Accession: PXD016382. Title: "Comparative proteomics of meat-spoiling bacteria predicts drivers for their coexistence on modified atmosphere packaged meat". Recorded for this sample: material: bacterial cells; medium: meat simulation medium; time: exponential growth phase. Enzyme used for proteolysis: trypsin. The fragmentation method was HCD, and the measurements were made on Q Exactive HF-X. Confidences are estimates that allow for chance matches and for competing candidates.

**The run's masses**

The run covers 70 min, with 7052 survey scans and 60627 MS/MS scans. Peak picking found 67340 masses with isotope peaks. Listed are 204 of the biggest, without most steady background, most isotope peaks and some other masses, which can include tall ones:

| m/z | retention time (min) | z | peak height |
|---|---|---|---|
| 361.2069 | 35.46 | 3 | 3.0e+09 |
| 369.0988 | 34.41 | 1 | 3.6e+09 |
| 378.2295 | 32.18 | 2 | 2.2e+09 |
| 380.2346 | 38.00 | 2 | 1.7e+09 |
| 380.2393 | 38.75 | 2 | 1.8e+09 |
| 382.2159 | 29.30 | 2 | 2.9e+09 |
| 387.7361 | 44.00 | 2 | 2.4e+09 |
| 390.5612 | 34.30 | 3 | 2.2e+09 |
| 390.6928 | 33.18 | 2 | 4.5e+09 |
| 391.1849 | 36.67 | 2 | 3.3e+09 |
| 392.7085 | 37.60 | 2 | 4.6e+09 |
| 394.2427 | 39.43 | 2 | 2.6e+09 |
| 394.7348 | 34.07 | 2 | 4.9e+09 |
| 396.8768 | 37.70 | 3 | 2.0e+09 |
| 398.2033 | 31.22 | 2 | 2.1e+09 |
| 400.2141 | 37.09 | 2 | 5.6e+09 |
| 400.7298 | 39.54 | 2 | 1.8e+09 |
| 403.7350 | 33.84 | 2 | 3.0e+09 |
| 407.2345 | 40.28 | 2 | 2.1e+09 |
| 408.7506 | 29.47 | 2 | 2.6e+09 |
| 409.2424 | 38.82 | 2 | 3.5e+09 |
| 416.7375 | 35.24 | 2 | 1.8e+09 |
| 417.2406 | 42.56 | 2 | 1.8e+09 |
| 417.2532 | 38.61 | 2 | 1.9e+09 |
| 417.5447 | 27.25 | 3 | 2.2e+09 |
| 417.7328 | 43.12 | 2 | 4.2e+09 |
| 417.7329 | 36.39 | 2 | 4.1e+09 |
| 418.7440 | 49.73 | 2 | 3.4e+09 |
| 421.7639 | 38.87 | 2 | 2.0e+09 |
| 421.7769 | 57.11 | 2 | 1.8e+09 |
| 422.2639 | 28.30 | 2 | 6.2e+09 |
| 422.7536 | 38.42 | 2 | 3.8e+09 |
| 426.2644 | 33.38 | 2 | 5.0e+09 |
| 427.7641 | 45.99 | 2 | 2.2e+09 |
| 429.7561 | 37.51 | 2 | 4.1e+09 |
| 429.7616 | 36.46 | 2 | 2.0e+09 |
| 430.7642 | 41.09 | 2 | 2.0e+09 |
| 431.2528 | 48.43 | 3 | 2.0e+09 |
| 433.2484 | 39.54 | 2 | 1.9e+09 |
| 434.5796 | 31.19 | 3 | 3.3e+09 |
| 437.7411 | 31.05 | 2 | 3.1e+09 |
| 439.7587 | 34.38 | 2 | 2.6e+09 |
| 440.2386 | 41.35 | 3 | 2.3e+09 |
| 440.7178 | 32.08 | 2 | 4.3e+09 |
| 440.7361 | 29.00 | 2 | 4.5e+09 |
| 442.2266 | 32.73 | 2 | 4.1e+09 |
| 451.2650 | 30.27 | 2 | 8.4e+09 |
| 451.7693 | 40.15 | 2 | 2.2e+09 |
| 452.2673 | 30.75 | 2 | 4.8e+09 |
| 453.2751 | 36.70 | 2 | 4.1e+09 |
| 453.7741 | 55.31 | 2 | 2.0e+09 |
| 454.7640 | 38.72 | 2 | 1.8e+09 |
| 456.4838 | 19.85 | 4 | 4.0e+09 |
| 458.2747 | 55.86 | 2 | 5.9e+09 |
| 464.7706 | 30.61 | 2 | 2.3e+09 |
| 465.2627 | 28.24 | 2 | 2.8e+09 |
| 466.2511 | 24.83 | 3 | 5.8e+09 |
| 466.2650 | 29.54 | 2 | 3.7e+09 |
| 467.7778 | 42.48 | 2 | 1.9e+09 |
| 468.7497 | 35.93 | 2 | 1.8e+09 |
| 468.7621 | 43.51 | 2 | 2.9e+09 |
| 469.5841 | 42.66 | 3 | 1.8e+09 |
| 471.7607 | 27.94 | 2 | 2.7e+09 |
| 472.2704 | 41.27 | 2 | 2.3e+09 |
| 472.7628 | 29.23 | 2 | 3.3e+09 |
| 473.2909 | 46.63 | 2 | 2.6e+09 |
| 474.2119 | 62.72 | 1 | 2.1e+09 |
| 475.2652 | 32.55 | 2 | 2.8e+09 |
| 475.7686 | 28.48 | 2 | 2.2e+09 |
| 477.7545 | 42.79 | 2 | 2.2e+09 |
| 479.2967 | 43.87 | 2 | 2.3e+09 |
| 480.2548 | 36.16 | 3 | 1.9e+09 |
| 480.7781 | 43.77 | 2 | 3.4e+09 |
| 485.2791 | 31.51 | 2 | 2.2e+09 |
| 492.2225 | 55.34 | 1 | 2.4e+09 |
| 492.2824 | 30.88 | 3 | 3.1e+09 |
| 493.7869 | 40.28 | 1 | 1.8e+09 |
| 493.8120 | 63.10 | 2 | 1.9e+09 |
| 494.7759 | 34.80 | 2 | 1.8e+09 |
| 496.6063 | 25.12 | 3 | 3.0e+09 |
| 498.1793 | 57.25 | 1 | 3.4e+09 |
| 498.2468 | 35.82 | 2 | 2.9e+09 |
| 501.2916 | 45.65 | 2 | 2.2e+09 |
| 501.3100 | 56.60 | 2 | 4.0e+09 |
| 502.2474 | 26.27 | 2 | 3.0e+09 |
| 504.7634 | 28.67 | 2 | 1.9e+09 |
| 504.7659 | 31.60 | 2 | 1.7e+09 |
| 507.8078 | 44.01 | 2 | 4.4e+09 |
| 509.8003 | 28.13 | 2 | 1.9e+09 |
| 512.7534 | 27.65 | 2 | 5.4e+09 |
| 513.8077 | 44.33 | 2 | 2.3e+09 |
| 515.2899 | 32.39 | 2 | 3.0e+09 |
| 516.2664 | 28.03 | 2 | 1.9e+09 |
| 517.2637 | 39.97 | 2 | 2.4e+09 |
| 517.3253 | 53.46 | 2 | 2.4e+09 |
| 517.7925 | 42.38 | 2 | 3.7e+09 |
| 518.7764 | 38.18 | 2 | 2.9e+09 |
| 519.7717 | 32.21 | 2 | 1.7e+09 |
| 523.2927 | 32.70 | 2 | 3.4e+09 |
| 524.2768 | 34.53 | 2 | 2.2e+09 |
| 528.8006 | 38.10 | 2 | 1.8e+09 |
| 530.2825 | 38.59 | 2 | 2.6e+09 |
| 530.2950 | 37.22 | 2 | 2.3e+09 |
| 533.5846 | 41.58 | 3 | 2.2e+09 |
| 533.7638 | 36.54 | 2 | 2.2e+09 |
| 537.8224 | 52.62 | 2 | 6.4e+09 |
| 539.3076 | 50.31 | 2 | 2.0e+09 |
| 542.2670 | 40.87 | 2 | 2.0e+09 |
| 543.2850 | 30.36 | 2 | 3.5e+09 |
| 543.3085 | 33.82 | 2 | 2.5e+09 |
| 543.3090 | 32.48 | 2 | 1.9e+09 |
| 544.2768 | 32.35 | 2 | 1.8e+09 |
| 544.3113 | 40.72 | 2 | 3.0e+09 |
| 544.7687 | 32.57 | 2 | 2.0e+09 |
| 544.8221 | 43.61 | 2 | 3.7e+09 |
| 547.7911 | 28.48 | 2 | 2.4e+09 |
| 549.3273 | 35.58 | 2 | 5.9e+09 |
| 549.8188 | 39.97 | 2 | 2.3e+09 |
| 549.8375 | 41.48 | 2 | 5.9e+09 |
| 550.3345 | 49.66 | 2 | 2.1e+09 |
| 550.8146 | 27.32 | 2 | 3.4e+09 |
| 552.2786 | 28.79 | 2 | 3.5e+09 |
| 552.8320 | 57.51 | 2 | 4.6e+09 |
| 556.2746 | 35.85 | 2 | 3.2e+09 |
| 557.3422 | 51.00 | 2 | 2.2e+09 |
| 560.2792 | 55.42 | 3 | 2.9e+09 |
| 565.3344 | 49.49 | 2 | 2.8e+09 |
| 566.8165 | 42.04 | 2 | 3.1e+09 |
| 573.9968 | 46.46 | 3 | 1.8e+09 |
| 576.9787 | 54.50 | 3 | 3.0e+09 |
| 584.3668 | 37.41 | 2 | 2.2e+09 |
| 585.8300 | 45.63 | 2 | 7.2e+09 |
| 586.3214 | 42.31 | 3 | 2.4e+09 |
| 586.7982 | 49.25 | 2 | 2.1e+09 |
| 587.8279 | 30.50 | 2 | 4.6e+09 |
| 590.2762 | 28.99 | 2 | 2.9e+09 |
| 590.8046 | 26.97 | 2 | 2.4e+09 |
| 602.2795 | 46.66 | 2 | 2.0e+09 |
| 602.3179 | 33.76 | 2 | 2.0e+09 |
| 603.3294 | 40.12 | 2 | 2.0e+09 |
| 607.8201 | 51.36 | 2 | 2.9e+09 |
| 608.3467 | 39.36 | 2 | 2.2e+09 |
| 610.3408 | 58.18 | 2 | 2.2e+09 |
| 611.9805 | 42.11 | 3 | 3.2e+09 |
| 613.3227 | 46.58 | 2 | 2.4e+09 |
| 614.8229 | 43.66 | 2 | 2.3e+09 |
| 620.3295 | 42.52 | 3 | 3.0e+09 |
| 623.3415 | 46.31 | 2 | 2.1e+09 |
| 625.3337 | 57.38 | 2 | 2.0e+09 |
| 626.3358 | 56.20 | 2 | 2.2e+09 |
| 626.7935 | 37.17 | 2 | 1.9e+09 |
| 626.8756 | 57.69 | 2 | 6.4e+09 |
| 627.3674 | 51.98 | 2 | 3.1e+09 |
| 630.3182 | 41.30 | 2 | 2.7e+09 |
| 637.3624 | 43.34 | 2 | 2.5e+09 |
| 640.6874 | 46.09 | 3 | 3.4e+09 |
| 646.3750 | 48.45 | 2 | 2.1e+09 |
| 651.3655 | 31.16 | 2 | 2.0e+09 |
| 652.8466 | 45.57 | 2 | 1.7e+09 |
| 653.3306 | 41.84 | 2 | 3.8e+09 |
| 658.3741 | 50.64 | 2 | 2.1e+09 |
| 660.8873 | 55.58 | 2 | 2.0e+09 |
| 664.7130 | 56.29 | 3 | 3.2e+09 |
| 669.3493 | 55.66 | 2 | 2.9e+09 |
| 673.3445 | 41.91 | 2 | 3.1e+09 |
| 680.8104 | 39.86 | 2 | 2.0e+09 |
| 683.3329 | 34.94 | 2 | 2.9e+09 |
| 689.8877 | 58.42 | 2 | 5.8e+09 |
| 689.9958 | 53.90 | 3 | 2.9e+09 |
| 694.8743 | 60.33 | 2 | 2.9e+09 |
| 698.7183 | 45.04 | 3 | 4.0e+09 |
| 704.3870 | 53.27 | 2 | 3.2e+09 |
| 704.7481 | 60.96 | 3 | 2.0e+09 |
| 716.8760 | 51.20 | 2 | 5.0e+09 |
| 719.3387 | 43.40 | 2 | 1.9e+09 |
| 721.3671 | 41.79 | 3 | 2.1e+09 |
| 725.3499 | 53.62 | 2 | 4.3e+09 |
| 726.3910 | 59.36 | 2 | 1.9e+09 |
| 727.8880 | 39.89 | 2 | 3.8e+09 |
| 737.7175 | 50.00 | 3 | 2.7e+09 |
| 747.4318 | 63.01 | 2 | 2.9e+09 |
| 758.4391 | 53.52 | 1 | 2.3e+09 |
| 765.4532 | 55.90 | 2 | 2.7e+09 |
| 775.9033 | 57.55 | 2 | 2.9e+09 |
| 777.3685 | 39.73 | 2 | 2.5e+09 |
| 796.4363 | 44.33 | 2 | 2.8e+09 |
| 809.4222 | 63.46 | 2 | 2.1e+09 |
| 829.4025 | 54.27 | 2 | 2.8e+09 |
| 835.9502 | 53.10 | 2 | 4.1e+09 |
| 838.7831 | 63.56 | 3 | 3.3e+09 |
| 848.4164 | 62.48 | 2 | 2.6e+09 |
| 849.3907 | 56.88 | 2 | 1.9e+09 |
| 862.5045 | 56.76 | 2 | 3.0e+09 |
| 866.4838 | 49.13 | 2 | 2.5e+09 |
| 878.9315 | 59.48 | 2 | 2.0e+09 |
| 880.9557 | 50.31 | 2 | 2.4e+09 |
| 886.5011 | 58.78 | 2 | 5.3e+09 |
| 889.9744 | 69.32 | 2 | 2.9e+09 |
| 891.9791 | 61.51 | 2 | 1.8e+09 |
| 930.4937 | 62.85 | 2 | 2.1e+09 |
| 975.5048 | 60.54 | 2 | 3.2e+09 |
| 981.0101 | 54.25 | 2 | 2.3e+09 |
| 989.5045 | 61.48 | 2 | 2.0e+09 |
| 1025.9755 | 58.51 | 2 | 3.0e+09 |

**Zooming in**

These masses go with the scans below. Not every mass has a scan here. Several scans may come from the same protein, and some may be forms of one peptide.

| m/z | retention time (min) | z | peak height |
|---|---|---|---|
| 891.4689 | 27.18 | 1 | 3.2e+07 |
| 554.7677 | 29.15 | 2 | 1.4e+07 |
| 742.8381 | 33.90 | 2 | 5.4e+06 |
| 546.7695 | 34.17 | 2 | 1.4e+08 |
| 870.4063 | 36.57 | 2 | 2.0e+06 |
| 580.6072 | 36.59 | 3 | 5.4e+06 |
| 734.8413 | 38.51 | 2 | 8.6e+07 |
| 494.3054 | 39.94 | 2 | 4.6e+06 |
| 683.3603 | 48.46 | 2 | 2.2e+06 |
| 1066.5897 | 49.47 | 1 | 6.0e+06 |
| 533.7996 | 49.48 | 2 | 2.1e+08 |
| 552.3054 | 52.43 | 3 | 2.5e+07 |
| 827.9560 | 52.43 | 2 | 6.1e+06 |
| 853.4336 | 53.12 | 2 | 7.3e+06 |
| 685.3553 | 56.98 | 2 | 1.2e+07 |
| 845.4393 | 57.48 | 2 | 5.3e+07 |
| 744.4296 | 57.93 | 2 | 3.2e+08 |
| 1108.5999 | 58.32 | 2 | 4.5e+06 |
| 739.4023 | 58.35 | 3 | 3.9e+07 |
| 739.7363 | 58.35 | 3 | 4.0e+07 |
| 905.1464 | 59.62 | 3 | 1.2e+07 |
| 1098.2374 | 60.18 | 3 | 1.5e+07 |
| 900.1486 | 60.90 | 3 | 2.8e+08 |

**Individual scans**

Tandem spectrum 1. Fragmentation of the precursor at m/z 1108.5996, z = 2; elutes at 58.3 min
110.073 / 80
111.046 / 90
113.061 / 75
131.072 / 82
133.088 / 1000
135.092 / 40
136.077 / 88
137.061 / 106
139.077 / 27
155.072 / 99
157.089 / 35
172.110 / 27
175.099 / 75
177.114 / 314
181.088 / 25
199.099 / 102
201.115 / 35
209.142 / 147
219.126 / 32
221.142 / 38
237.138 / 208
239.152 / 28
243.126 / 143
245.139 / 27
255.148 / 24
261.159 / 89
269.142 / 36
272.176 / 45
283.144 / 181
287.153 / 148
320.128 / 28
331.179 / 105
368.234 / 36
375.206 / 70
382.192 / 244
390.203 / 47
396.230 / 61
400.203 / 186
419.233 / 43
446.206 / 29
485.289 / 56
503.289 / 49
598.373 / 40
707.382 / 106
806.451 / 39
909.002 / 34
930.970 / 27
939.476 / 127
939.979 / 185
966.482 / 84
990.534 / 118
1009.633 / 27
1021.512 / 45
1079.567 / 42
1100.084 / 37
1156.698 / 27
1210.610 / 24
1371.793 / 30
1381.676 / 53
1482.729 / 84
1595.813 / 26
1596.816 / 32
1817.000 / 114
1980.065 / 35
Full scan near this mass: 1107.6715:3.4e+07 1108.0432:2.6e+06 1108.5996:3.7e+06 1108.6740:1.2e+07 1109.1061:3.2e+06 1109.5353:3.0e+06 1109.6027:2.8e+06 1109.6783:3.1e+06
Proposed sequence: HVYPANYNTFAQLVIGGVPR
Estimated confidence: 90%
Not ruled out: none found
Protein: Malonyl CoA-acyl carrier protein transacylase (KII88_02125, A0AB35FY53)
Interpreted peaks:
110.073  Imm-H
136.077  Imm-Y
209.142  a2
219.126  b2-H2O
237.138  b2
255.148  y2-NH3
272.176  y2
283.144  int. PAN
382.192  b3-H2O
400.203  b3
446.206  int. YPAN
485.289  y5
598.373  y6
909.002  y17++
990.534  y18++
1009.633  y10
1100.084  parent-NH3++
1156.698  y11
1371.793  y13
1817.000  y17
1980.065  y18

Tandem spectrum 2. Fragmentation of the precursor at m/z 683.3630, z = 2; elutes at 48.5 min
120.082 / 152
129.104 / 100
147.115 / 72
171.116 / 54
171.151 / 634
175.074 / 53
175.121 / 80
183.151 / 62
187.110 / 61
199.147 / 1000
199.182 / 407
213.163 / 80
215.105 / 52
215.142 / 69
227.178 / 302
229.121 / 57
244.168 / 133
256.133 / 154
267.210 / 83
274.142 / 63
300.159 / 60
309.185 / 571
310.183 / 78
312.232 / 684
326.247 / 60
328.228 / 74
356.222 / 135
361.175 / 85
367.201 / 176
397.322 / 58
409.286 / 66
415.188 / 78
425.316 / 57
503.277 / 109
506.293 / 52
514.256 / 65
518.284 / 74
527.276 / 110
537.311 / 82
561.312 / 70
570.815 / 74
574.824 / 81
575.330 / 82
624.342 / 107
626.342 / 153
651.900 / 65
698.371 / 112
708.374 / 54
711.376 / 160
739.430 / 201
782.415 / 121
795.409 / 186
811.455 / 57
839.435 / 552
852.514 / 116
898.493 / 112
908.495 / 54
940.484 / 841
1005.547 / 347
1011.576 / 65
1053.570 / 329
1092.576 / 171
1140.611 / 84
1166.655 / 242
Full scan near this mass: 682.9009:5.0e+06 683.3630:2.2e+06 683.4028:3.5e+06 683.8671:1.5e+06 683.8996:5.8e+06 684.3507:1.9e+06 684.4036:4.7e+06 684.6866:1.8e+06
Proposed sequence: SSVSPISTFAVDR
Estimated confidence: 90%
Not ruled out: none found
Protein: ABC transporter permease protein (C122C_1709, A0ABP2B9W2)
Interpreted peaks:
120.082  Imm-F
175.074  b2
175.121  y1
256.133  b3-H2O
274.142  b3
361.175  b4
503.277  y9++
708.374  y6
795.409  y7
908.495  y8
1005.547  y9
1092.576  y10
Further peaks fit a co-eluting peptide: LLELSIHGM[+15.9949]LPK/2 at m/z 683.90, with y1 147.115, b2 227.178, y2 244.168, b3 356.222, y5 561.312, y6 698.371, y7 811.455, y8 898.493, y9 1011.576

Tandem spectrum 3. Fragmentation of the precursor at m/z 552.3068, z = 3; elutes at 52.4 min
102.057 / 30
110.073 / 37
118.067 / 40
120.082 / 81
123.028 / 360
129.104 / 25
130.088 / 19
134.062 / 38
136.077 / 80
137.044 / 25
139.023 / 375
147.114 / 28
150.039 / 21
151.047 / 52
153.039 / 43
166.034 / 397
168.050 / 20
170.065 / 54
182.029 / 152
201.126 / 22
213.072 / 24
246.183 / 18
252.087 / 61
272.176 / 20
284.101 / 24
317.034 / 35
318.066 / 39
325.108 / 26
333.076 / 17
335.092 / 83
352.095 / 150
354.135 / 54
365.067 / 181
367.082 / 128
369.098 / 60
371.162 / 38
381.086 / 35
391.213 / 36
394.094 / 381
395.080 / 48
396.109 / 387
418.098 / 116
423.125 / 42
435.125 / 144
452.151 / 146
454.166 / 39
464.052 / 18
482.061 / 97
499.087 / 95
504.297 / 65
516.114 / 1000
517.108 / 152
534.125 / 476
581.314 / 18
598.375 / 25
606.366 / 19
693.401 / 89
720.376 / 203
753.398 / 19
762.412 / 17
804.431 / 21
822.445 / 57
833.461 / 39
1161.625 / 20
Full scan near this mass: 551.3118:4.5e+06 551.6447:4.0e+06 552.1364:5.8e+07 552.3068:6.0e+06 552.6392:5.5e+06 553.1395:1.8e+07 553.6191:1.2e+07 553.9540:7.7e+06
Proposed sequence: RYAITDLESFNVVK
Estimated confidence: 90%
Not ruled out: none found
Protein: Malonyl CoA-acyl carrier protein transacylase (KII88_02125, A0AB35FY53)
Interpreted peaks:
102.057  Imm-E
120.082  Imm-F
129.104  y1-H2O
130.088  y1-NH3
136.077  Imm-Y
147.114  y1
246.183  y2
391.213  b3
504.297  b4
606.366  y5
693.401  y6
720.376  b6
804.431  y7-H2O
822.445  y7
833.461  b7

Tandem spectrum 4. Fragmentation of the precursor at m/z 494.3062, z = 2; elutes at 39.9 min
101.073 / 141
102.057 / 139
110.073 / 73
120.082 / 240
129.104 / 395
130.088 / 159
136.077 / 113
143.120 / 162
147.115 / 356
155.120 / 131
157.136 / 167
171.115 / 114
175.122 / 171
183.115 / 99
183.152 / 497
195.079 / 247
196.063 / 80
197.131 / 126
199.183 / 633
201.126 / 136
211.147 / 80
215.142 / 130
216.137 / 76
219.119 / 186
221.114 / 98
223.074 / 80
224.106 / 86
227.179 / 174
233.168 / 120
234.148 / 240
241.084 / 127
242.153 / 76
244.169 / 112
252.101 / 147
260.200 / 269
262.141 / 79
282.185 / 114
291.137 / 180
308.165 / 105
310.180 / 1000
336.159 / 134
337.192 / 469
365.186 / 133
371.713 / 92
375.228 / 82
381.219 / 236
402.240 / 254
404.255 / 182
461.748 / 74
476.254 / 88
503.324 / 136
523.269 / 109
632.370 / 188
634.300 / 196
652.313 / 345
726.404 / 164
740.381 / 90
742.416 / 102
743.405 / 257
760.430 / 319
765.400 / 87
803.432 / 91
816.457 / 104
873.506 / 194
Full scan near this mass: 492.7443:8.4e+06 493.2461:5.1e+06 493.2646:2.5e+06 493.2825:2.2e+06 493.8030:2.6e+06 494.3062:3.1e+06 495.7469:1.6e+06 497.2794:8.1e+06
Proposed sequence: ILQEVGLSK at M+1
Estimated confidence: 99%
Not ruled out: none found
Protein: ABC transporter permease protein (C122C_1709, A0ABP2B9W2)
Interpreted peaks:
101.073  Imm-Q
102.057  Imm-E
129.104  y1-H2O
130.088  y1-NH3
147.115  y1
199.183  a2
216.137  y2-H2O
227.179  b2
234.148  y2
371.713  y7-H2O++
404.255  y4
503.324  y5
632.370  y6
742.416  y7-H2O
743.405  y7-NH3
760.430  y7

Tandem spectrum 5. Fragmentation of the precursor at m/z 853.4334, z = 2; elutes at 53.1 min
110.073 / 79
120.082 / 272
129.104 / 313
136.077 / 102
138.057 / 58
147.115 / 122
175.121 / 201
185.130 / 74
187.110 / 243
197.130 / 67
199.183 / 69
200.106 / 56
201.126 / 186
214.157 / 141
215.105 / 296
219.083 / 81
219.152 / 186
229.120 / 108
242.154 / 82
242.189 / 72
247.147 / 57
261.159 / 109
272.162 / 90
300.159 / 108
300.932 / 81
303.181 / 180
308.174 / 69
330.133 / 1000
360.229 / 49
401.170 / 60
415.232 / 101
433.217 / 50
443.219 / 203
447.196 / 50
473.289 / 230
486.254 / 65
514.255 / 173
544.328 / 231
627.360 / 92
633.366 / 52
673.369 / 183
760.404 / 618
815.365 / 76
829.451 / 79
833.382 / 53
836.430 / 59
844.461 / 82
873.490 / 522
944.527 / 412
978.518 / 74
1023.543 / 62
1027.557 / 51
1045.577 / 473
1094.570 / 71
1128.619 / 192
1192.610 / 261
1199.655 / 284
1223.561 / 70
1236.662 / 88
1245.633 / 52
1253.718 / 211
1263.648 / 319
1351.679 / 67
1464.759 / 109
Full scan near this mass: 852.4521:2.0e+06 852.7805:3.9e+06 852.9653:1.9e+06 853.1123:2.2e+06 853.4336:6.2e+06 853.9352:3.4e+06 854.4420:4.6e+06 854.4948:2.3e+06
Proposed sequence: DVDIAM[+15.9949]TALSEAGIQR
Estimated confidence: 99%
Not ruled out: none found
Protein: Malonyl CoA-acyl carrier protein transacylase (KII88_02125, A0AB35FY53)
Interpreted peaks:
175.121  y1
185.130  int. IA
187.110  a2
201.126  int. LS
214.157  int. IQ-CO
215.105  b2
219.083  int. AM[+15.9949]
229.120  int. DI
242.154  int. IQ
272.162  int. ALS
300.159  int. DIA
303.181  y2
330.133  b3
433.217  int. IAM[+15.9949]T
443.219  b4
447.196  int. DIAM[+15.9949]
473.289  y4
514.255  b5
544.328  y5
673.369  y6
760.404  y7
815.365  b8-H2O
833.382  b8
873.490  y8
944.527  y9
1027.557  y10-H2O
1045.577  y10
1128.619  y11-CH4SO
1192.610  y11
1199.655  y12-CH4SO
1245.633  y12-H2O
1263.648  y12

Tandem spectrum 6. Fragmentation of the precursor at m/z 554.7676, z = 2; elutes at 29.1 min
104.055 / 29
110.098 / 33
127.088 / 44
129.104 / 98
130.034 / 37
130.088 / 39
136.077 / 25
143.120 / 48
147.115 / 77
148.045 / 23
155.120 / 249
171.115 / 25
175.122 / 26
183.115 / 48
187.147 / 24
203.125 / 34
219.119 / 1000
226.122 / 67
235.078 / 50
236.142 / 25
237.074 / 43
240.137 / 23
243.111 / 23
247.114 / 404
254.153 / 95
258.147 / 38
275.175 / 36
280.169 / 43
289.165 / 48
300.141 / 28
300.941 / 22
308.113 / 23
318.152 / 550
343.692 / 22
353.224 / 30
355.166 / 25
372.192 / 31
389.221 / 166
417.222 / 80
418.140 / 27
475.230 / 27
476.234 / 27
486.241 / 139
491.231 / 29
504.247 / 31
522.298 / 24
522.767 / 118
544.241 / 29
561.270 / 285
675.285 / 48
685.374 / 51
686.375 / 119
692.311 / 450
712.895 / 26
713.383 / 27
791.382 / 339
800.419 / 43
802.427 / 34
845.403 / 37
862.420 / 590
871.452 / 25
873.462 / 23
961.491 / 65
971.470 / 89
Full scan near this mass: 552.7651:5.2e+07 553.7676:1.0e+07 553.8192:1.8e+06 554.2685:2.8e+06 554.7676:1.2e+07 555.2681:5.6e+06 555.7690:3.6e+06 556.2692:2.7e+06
Proposed sequence: M[+15.9949]VAVMGDNQK
Estimated confidence: 99%
Not ruled out: none found
Protein: Malonyl CoA-acyl carrier protein transacylase (KII88_02125, A0AB35FY53)
Interpreted peaks:
104.055  Imm-M
129.104  y1-H2O
130.088  y1-NH3
143.120  int. VA-CO
147.115  y1
171.115  int. VA
183.115  b2-CH4SO
219.119  a2
243.111  int. NQ
247.114  b2
254.153  b3-CH4SO
258.147  y2-NH3
275.175  y2
300.141  b3-H2O
318.152  b3
353.224  b4-CH4SO
372.192  y3-NH3
389.221  y3
417.222  b4
486.241  y4-H2O
504.247  y4
522.767  parent-CH4SO++
544.241  y5-NH3
561.270  y5
675.285  y6-NH3
692.311  y6
791.382  y7
862.420  y8
961.491  y9

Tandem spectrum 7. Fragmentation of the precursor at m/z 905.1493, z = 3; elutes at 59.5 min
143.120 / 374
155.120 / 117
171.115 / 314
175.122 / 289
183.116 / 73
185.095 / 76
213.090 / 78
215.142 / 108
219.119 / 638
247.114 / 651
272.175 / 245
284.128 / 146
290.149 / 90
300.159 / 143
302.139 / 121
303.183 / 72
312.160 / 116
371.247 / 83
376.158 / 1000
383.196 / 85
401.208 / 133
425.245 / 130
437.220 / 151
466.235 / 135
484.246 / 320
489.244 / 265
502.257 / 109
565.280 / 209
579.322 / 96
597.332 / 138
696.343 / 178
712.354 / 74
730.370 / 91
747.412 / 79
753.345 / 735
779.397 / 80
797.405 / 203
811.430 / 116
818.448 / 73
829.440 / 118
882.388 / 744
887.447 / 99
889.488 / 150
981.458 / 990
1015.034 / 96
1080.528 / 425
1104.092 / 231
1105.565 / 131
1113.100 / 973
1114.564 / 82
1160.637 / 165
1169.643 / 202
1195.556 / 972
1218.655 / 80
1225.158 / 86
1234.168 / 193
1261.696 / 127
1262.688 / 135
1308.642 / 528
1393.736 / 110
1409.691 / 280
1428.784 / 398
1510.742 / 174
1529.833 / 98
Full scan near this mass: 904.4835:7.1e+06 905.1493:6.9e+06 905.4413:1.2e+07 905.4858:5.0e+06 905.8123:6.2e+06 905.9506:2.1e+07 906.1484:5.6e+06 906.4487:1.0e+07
Proposed sequence: M[+15.9949]VELPVSGAFHTPLLTDAATQLTER
Estimated confidence: 99%
Not ruled out: none found
Protein: Malonyl CoA-acyl carrier protein transacylase (KII88_02125, A0AB35FY53)
Interpreted peaks:
175.122  y1
183.116  b2-CH4SO
219.119  a2
247.114  b2
312.160  b3-CH4SO
376.158  b3
425.245  b4-CH4SO
489.244  b4
747.412  y6
818.448  y7
889.488  y8
1015.034  y19++
1104.092  y21-H2O++
1105.565  y10
1113.100  y21++
1160.637  y22-H2O++
1169.643  y22++
1218.655  y11
1225.158  y23-H2O++
1234.168  y23++
1428.784  y13
1529.833  y14
Further peaks fit a co-eluting peptide: GIETTLDVVEGMQFDR/2 at m/z 905.45, with b2 171.115, y2 290.149, b3 300.159, b4 401.208, y3 437.220, b5 502.257, y4 565.280, b7 730.370, y6 753.345, b8 829.440, y7 882.388, y8 981.458, y9 1080.528, y10 1195.556, y11 1308.642, y12 1409.691, y13 1510.742

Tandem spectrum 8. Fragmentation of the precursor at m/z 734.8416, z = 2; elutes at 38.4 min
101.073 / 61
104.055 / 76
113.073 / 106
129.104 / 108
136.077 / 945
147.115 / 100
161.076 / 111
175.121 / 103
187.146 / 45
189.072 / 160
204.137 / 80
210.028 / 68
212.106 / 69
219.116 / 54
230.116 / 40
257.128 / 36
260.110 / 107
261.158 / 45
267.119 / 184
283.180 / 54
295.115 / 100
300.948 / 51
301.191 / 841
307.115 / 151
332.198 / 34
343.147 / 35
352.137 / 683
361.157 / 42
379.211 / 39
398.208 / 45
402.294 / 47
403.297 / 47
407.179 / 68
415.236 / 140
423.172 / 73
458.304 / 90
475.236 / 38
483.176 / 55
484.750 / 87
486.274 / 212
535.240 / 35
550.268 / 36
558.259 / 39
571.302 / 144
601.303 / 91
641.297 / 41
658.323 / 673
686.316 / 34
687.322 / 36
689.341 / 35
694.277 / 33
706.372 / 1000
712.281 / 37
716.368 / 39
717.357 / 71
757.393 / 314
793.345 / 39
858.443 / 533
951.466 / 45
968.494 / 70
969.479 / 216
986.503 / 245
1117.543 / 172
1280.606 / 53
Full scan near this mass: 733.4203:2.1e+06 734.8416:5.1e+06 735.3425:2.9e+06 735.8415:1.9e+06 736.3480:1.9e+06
Proposed sequence: GMYMQTVGDANPGK
Estimated confidence: 99%
Not ruled out: none found
Protein: Malonyl CoA-acyl carrier protein transacylase (KII88_02125, A0AB35FY53)
Interpreted peaks:
101.073  Imm-Q
104.055  Imm-M
129.104  y1-H2O
136.077  Imm-Y
147.115  y1
161.076  a2
189.072  b2
204.137  y2
212.106  int. NP
230.116  int. QT
260.110  int. MQ
267.119  int. MY-CO
283.180  y3-H2O
295.115  int. MY
301.191  y3
343.147  int. MQT-H2O
352.137  b3
361.157  int. MQT
398.208  y4-NH3
415.236  y4
423.172  int. YMQ
483.176  b4
484.750  y10-H2O++
486.274  y5
550.268  y11-H2O++
601.303  y6
641.297  y7-NH3
658.323  y7
694.277  b6-H2O
712.281  b6
757.393  y8
793.345  b7-H2O
858.443  y9
968.494  y10-H2O
969.479  y10-NH3
986.503  y10
1117.543  y11
1280.606  y12

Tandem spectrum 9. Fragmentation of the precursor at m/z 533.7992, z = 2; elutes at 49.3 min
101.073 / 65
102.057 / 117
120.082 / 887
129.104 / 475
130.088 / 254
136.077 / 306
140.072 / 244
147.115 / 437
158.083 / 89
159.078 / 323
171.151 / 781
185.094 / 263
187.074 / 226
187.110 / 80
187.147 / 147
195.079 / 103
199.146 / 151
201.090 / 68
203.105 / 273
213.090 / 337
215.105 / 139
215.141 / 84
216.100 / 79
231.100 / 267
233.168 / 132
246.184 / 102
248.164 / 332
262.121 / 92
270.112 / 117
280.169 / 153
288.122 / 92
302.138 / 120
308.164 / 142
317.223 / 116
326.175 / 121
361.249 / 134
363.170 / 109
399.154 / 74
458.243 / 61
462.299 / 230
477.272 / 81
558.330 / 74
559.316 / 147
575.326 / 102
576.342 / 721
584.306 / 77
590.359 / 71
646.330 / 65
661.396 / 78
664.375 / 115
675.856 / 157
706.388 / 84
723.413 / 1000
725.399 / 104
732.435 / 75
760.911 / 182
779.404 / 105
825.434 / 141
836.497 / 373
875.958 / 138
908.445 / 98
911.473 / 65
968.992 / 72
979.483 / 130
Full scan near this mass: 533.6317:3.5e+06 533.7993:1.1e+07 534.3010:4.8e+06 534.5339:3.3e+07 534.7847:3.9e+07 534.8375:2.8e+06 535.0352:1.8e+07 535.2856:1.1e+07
Proposed sequence: ETLFNTLTK
Estimated confidence: 99%
Not ruled out: none found
Protein: Malonyl CoA-acyl carrier protein transacylase (KII88_02125, A0AB35FY53)
Interpreted peaks:
102.057  a1
120.082  Imm-F
129.104  y1-H2O
130.088  y1-NH3
147.115  y1
187.147  int. TL-CO
203.105  a2
213.090  b2-H2O
215.141  int. TL
216.100  int. NT
231.100  b2
248.164  y2
262.121  int. FN
326.175  b3-H2O
361.249  y3
363.170  int. FNT
462.299  y4
558.330  y5-H2O
559.316  y5-NH3
576.342  y5
706.388  y6-NH3
723.413  y6
836.497  y7
Further peaks fit a co-eluting peptide: VVDATEAVKDKAEDAFEAVK/4 at m/z 534.53, with b2 199.146, y2 246.184, y3 317.223, y6 664.375, y7 779.404, y8 908.445, y9 979.483

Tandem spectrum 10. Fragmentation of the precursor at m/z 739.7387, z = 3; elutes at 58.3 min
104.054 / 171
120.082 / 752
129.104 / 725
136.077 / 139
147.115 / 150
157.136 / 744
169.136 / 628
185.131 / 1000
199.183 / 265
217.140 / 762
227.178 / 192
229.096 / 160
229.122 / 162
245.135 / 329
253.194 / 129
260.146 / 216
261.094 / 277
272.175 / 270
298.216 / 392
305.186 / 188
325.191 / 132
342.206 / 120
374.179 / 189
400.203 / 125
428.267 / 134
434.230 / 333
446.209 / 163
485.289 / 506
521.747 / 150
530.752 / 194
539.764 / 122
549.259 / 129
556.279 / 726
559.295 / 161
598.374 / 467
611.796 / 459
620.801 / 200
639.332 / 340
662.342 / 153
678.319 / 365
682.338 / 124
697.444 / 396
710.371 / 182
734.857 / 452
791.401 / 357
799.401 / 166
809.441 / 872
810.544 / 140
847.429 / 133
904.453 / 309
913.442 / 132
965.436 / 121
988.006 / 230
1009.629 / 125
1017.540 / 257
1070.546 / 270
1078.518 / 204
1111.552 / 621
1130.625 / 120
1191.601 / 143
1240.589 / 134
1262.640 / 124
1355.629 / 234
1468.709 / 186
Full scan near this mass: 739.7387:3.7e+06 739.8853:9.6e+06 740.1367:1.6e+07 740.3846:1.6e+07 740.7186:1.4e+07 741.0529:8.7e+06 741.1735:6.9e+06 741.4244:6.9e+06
Proposed sequence: HVYPANYNTFAQLVIGGVPR at M+1
Estimated confidence: 90%
Not ruled out: none found
Protein: Malonyl CoA-acyl carrier protein transacylase (KII88_02125, A0AB35FY53)
Interpreted peaks:
120.082  Imm-F
136.077  Imm-Y
272.175  y2
400.203  b3
428.267  y4
485.289  y5
521.747  b9-H2O++
530.752  b9++
598.374  y6
682.338  b6
697.444  y7
1009.629  y10

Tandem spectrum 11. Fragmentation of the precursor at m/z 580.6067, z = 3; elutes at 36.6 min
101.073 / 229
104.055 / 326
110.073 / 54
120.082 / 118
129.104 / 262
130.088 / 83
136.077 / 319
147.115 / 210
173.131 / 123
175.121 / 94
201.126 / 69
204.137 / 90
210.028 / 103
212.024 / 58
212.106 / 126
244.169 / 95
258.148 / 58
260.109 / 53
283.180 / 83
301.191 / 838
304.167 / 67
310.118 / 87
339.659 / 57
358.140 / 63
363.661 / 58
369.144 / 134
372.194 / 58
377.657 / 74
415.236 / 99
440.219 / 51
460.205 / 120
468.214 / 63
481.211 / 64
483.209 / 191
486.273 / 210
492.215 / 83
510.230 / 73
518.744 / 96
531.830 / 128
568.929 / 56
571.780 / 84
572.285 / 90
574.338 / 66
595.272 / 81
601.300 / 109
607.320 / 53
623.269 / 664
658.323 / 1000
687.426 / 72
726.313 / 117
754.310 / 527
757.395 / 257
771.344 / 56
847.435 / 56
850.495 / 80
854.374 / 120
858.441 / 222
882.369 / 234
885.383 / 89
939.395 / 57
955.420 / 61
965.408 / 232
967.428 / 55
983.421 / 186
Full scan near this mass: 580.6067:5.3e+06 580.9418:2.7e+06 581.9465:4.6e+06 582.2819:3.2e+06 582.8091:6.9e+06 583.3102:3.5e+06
Compared with scan 8, this peptide measures about 271.13 Da heavier. The peaks in common include that scan's y2, y3, y4, y5, y6, y7, y8 and y9. Shifted by that mass: scan 8's b2 to 460.205 (b4 here), b3 to 623.269 (b5 here), b4 to 754.310 (b6 here), b6 to 983.421 (b8 here).
Proposed sequence: DRGMYMQTVGDANPGK
Estimated confidence: 99%
Not ruled out: none found
Protein: Malonyl CoA-acyl carrier protein transacylase (KII88_02125, A0AB35FY53)
Interpreted peaks:
101.073  Imm-Q
104.055  Imm-M
129.104  y1-H2O
130.088  y1-NH3
136.077  Imm-Y
147.115  y1
173.131  int. TV-CO
201.126  int. TV
204.137  y2
212.106  int. NP
258.148  int. TVG
260.109  int. MQ
283.180  y3-H2O
301.191  y3
358.140  int. GDAN
369.144  b6-NH3++
377.657  b6++
415.236  y4
460.205  b4
483.209  b8-H2O++
486.273  y5
492.215  b8++
595.272  a5
601.300  y6
623.269  b5
658.323  y7
726.313  a6
754.310  b6
757.395  y8
854.374  a7
858.441  y9
882.369  b7
955.420  a8
965.408  b8-H2O
983.421  b8

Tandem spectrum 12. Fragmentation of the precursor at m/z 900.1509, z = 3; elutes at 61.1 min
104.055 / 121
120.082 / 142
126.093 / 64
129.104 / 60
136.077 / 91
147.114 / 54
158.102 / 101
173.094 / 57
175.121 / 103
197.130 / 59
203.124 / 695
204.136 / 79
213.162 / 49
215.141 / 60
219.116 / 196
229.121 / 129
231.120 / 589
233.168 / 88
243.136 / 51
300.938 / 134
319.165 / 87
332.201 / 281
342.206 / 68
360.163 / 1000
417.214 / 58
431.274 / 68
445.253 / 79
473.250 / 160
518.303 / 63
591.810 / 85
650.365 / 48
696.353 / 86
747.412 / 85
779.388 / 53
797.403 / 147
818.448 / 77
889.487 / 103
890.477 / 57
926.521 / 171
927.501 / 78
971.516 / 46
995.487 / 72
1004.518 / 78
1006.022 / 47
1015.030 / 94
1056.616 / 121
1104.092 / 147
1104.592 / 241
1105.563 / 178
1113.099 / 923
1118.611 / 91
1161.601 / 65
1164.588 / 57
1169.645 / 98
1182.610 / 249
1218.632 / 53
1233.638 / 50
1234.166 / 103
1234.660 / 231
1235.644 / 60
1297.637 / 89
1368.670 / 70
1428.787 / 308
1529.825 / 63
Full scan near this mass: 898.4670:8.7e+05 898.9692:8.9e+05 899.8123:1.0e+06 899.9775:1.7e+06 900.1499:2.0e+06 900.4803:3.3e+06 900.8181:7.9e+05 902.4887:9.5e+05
Proposed sequence: MVELPVSGAFHTPLLTDAATQLTER at M+1
Estimated confidence: 99%
Not ruled out: none found
Protein: Malonyl CoA-acyl carrier protein transacylase (KII88_02125, A0AB35FY53)
Interpreted peaks:
104.055  Imm-M
120.082  Imm-F
173.094  int. AT
175.121  y1
197.130  int. PV
203.124  a2
215.141  int. LT
219.116  int. AF
229.121  int. VE
231.120  b2
243.136  int. EL
342.206  int. VEL
360.163  b3
445.253  y8++
473.250  b4
518.303  y4
747.412  y6
818.448  y7
889.487  y8
971.516  y18++
1004.518  y9
1006.022  y19-H2O++
1015.030  y19++
1104.092  y21-H2O++
1104.592  y21-NH3++
1105.563  y10
1113.099  y21++
1169.645  y22++
1218.632  y11
1234.166  y23++
1234.660  y23++ M+1
1428.787  y13
1529.825  y14

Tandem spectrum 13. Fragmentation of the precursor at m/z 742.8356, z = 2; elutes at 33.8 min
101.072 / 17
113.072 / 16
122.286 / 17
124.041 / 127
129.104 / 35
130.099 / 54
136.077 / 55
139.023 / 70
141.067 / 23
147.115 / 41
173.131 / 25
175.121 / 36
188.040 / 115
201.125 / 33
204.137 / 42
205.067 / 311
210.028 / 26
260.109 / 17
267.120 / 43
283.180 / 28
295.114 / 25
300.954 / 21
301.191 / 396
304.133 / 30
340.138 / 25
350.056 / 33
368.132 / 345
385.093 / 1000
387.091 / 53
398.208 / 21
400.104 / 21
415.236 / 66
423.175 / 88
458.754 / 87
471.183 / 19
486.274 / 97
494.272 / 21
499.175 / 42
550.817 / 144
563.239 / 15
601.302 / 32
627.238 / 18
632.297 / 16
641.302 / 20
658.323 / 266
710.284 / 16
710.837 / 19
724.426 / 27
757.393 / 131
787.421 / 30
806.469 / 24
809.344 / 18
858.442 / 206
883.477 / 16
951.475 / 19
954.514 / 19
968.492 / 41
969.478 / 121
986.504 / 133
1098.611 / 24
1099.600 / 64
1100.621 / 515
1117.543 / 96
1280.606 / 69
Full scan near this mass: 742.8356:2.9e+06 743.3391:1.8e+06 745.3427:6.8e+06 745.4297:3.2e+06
Relative to scan 8, the neutral mass is about 15.99 Da heavier. Recurring here: that scan's y5, y6, y7, y8, y9, y10, y11 and y12. Moved by the same mass: that scan's b2 to 205.067, b3 to 368.132, b4 to 499.175.
Proposed sequence: GM[+15.9949]YMQTVGDANPGK
Estimated confidence: 99%
Not ruled out: none found
Protein: Malonyl CoA-acyl carrier protein transacylase (KII88_02125, A0AB35FY53)
Interpreted peaks:
101.072  Imm-Q
129.104  y1-H2O
136.077  Imm-Y
141.067  b2-CH4SO
147.115  y1
173.131  int. TV-CO
201.125  int. TV
204.137  y2
205.067  b2
260.109  int. MQ
267.120  int. YM-CO
283.180  y3-H2O
295.114  int. YM
301.191  y3
304.133  b3-CH4SO
340.138  a3
368.132  b3
398.208  y4-NH3
415.236  y4
423.175  int. YMQ
486.274  y5
499.175  b4
563.239  b5-CH4SO
601.302  y6
627.238  b5
632.297  y12-NH3++
641.302  y7-NH3
658.323  y7
710.837  parent-CH4SO++
757.393  y8
809.344  b7-H2O
858.442  y9
968.492  y10-H2O
969.478  y10-NH3
986.504  y10
1117.543  y11
1280.606  y12

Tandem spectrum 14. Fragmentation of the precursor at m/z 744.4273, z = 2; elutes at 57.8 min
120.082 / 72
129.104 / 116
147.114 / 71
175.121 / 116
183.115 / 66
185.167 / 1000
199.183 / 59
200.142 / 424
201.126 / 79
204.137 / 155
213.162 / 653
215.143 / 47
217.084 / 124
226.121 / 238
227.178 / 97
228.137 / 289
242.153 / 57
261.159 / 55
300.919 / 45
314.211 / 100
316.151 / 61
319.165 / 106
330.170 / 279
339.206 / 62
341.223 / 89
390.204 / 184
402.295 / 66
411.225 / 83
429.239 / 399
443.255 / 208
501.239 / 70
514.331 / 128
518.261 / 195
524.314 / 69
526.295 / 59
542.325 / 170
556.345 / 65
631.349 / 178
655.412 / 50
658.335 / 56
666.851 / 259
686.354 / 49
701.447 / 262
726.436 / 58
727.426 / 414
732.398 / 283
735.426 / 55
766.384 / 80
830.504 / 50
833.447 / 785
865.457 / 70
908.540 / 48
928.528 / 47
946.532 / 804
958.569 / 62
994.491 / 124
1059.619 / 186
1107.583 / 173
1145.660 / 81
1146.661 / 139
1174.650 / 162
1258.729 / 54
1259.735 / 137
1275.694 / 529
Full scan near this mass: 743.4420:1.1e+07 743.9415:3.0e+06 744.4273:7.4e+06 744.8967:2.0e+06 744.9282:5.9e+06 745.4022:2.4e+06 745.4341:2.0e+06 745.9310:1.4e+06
Proposed sequence: LVTDILTTLQADGK
Estimated confidence: 99%
Not ruled out: none found
Protein: Malonyl CoA-acyl carrier protein transacylase (KII88_02125, A0AB35FY53)
Interpreted peaks:
129.104  y1-H2O
147.114  y1
183.115  int. VT-H2O
185.167  a2
199.183  int. IL-CO
201.126  int. VT
204.137  y2
213.162  b2
215.143  int. LT
217.084  int. TD
227.178  int. IL
242.153  int. LQ
314.211  b3
316.151  int. VTD
319.165  y3
330.170  int. TDI
390.204  y4
411.225  b4-H2O
429.239  b4
443.255  int. TDIL
501.239  y5-NH3
514.331  a5
518.261  y5
524.314  b5-H2O
542.325  b5
631.349  y6
655.412  b6
732.398  y7
735.426  parent-H2O++
833.447  y8
928.528  y9-H2O
946.532  y9
1059.619  y10
1174.650  y11
1275.694  y12

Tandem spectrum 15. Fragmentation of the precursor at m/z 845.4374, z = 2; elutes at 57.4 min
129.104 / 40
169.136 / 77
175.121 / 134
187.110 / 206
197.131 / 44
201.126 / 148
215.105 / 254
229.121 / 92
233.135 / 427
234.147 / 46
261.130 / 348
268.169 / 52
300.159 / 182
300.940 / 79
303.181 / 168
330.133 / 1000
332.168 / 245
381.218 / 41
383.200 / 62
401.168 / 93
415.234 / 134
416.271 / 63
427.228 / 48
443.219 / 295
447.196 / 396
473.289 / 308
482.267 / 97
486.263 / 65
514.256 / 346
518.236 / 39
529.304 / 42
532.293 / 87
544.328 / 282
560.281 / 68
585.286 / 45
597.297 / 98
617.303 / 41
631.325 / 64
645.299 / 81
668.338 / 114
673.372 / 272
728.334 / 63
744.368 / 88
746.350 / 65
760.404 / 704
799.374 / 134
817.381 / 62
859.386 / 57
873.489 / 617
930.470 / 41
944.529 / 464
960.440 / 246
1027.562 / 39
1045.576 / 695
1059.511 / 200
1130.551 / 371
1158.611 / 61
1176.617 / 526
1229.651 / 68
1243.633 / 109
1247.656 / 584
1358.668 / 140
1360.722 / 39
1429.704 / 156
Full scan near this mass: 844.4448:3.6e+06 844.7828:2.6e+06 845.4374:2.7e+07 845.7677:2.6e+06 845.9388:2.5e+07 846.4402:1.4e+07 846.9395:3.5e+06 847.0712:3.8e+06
Compared with scan 5, the neutral mass is about 15.99 Da lighter. Shared peaks include scan 5's y2, y4, y5, y6, y7, y8, y9 and y10. Shifted by that mass: scan 5's b8 to 817.381, y11 to 1176.617, y12 to 1247.656.
Proposed sequence: DVDIAMTALSEAGIQR
Estimated confidence: 99%
Not ruled out: none found
Protein: Malonyl CoA-acyl carrier protein transacylase (KII88_02125, A0AB35FY53)
Interpreted peaks:
175.121  y1
187.110  a2
201.126  int. LS
215.105  b2
229.121  int. DI
300.159  int. DIA
303.181  y2
330.133  b3
416.271  y3
443.219  b4
473.289  y4
486.263  a5
514.256  b5
544.328  y5
617.303  a6
645.299  b6
673.372  y6
728.334  b7-H2O
746.350  b7
760.404  y7
799.374  b8-H2O
817.381  b8
873.489  y8
930.470  b9
944.529  y9
1027.562  y10-H2O
1045.576  y10
1158.611  y11-H2O
1176.617  y11
1229.651  y12-H2O
1247.656  y12
Further peaks fit a co-eluting peptide: M[+15.9949]LADIAVTDFDTFSK/2 at m/z 845.42, with y2 234.147, b2 261.130, b3 332.168, y3 381.218, b4 447.196, y4 482.267, b5 560.281, y5 597.297, y6 744.368, y8 960.440, y9 1059.511, y10 1130.551, y11 1243.633, y12 1358.668, y13 1429.704

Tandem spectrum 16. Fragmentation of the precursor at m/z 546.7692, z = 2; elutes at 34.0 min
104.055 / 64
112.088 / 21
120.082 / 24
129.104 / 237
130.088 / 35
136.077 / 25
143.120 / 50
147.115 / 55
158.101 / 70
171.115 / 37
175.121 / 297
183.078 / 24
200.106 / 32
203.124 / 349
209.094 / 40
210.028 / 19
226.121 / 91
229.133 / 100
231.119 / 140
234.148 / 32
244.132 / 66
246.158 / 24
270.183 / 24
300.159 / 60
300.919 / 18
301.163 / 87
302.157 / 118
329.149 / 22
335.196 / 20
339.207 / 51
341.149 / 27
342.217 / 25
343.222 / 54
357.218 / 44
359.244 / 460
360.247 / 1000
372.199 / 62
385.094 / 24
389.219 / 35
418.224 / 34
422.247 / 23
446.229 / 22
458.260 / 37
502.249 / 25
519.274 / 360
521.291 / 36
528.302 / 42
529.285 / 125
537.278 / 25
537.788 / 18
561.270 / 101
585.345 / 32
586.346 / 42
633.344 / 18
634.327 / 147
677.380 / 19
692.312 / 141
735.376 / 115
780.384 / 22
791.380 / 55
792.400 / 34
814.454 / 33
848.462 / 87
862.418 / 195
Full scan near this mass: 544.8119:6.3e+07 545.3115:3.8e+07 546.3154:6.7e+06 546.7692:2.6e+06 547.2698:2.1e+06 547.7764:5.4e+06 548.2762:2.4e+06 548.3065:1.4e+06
Compared with scan 6, the neutral mass is about 16.00 Da lighter. Shared peaks include that scan's y1, y3, y5, y6, y7 and y8. Shifted by that mass: scan 6's b2 to 231.119, b3 to 302.157.
Proposed sequence: MVAVMGDNQK
Estimated confidence: 99%
Not ruled out: none found
Protein: Malonyl CoA-acyl carrier protein transacylase (KII88_02125, A0AB35FY53)
Interpreted peaks:
104.055  Imm-M
129.104  y1-H2O
130.088  y1-NH3
147.115  y1
203.124  a2
231.119  b2
270.183  int. VAV
302.157  b3
389.219  y3
561.270  y5
692.312  y6
791.380  y7
862.418  y8

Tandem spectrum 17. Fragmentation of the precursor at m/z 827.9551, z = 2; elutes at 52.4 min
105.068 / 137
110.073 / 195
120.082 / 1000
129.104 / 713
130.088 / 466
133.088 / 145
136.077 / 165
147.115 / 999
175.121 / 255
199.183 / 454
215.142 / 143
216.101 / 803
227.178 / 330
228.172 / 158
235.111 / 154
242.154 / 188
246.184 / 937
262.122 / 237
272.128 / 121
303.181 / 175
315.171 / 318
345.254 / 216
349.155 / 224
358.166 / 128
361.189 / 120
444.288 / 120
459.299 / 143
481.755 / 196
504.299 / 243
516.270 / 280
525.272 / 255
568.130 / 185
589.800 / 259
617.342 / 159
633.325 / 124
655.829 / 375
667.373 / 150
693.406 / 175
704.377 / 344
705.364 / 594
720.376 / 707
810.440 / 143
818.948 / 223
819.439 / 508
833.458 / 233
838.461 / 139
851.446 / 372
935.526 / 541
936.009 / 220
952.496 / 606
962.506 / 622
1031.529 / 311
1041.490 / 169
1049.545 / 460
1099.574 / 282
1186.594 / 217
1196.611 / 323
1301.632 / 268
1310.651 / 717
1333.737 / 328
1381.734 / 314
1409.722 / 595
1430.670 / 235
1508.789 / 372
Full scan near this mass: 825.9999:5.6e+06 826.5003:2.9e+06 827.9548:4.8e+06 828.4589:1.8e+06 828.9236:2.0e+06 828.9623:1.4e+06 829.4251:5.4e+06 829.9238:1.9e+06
Same neutral mass as scan 3, at another charge and at about the same time. Recurring here: that scan's b4, b6, b7, y1, y2 and y6.
Proposed sequence: RYAITDLESFNVVK
Estimated confidence: 99%
Not ruled out: none found
Protein: Malonyl CoA-acyl carrier protein transacylase (KII88_02125, A0AB35FY53)
Interpreted peaks:
120.082  Imm-F
129.104  y1-H2O
130.088  y1-NH3
136.077  Imm-Y
147.115  y1
215.142  int. IT
228.172  y2-H2O
235.111  int. YA
246.184  y2
262.122  int. FN
345.254  y3
349.155  int. SFN
358.166  int. DLE
361.189  int. FNV
459.299  y4
481.755  b8++
504.299  b4
516.270  b9-H2O++
525.272  b9++
589.800  b10-H2O++
655.829  b11++
693.406  y6
705.364  b12++
720.376  b6
818.948  parent-H2O++
819.439  parent-NH3++
833.458  b7
935.526  y8
962.506  b8
1031.529  b9-H2O
1049.545  b9
1196.611  b10
1310.651  b11
1381.734  a12
1409.722  b12
1508.789  b13

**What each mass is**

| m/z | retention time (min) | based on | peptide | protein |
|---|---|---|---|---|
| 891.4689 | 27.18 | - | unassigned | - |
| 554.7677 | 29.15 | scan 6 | M[+15.9949]VAVMGDNQK | Malonyl CoA-acyl carrier protein transacylase (A0AB35FY53) |
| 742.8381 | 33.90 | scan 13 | GM[+15.9949]YMQTVGDANPGK | Malonyl CoA-acyl carrier protein transacylase (A0AB35FY53) |
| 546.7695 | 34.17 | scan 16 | MVAVMGDNQK | Malonyl CoA-acyl carrier protein transacylase (A0AB35FY53) |
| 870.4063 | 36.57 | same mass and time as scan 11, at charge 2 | DRGMYMQTVGDANPGK | Malonyl CoA-acyl carrier protein transacylase (A0AB35FY53) |
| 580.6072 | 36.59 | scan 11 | DRGMYMQTVGDANPGK | Malonyl CoA-acyl carrier protein transacylase (A0AB35FY53) |
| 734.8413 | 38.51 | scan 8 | GMYMQTVGDANPGK | Malonyl CoA-acyl carrier protein transacylase (A0AB35FY53) |
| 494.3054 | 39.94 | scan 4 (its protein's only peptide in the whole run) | ILQEVGLSK at M+1 | ABC transporter permease protein (A0ABP2B9W2) (rests on one peptide) |
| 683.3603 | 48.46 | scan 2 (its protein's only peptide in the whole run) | SSVSPISTFAVDR | ABC transporter permease protein (A0ABP2B9W2) (rests on one peptide) |
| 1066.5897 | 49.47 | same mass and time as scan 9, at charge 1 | ETLFNTLTK | Malonyl CoA-acyl carrier protein transacylase (A0AB35FY53) |
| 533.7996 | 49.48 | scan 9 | ETLFNTLTK | Malonyl CoA-acyl carrier protein transacylase (A0AB35FY53) |
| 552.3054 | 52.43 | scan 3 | RYAITDLESFNVVK | Malonyl CoA-acyl carrier protein transacylase (A0AB35FY53) |
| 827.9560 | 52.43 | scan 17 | RYAITDLESFNVVK | Malonyl CoA-acyl carrier protein transacylase (A0AB35FY53) |
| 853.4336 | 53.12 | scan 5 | DVDIAM[+15.9949]TALSEAGIQR | Malonyl CoA-acyl carrier protein transacylase (A0AB35FY53) |
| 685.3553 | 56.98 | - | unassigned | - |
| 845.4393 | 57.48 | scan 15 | DVDIAMTALSEAGIQR | Malonyl CoA-acyl carrier protein transacylase (A0AB35FY53) |
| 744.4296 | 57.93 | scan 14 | LVTDILTTLQADGK | Malonyl CoA-acyl carrier protein transacylase (A0AB35FY53) |
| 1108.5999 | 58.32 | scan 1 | HVYPANYNTFAQLVIGGVPR | Malonyl CoA-acyl carrier protein transacylase (A0AB35FY53) |
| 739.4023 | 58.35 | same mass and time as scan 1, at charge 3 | HVYPANYNTFAQLVIGGVPR | Malonyl CoA-acyl carrier protein transacylase (A0AB35FY53) |
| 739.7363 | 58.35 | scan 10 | HVYPANYNTFAQLVIGGVPR at M+1 | Malonyl CoA-acyl carrier protein transacylase (A0AB35FY53) |
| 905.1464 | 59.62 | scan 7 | M[+15.9949]VELPVSGAFHTPLLTDAATQLTER | Malonyl CoA-acyl carrier protein transacylase (A0AB35FY53) |
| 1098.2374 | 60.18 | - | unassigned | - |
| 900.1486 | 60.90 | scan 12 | MVELPVSGAFHTPLLTDAATQLTER at M+1 | Malonyl CoA-acyl carrier protein transacylase (A0AB35FY53) |

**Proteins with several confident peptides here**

- Scans 1, 3, 5, 6, 7, 8, 9, 10, 11, 12, 13, 14, 15, 16 and 17: 9 peptides of Malonyl CoA-acyl carrier protein transacylase (KII88_02125, A0AB35FY53). These scans cover residues 112-212, 237-245 and 291-304 of its 314 residues.
- Scans 2 and 4: 2 peptides of ABC transporter permease protein (C122C_1709, A0ABP2B9W2). These scans cover residues 510-522 and 572-580 of its 662 residues.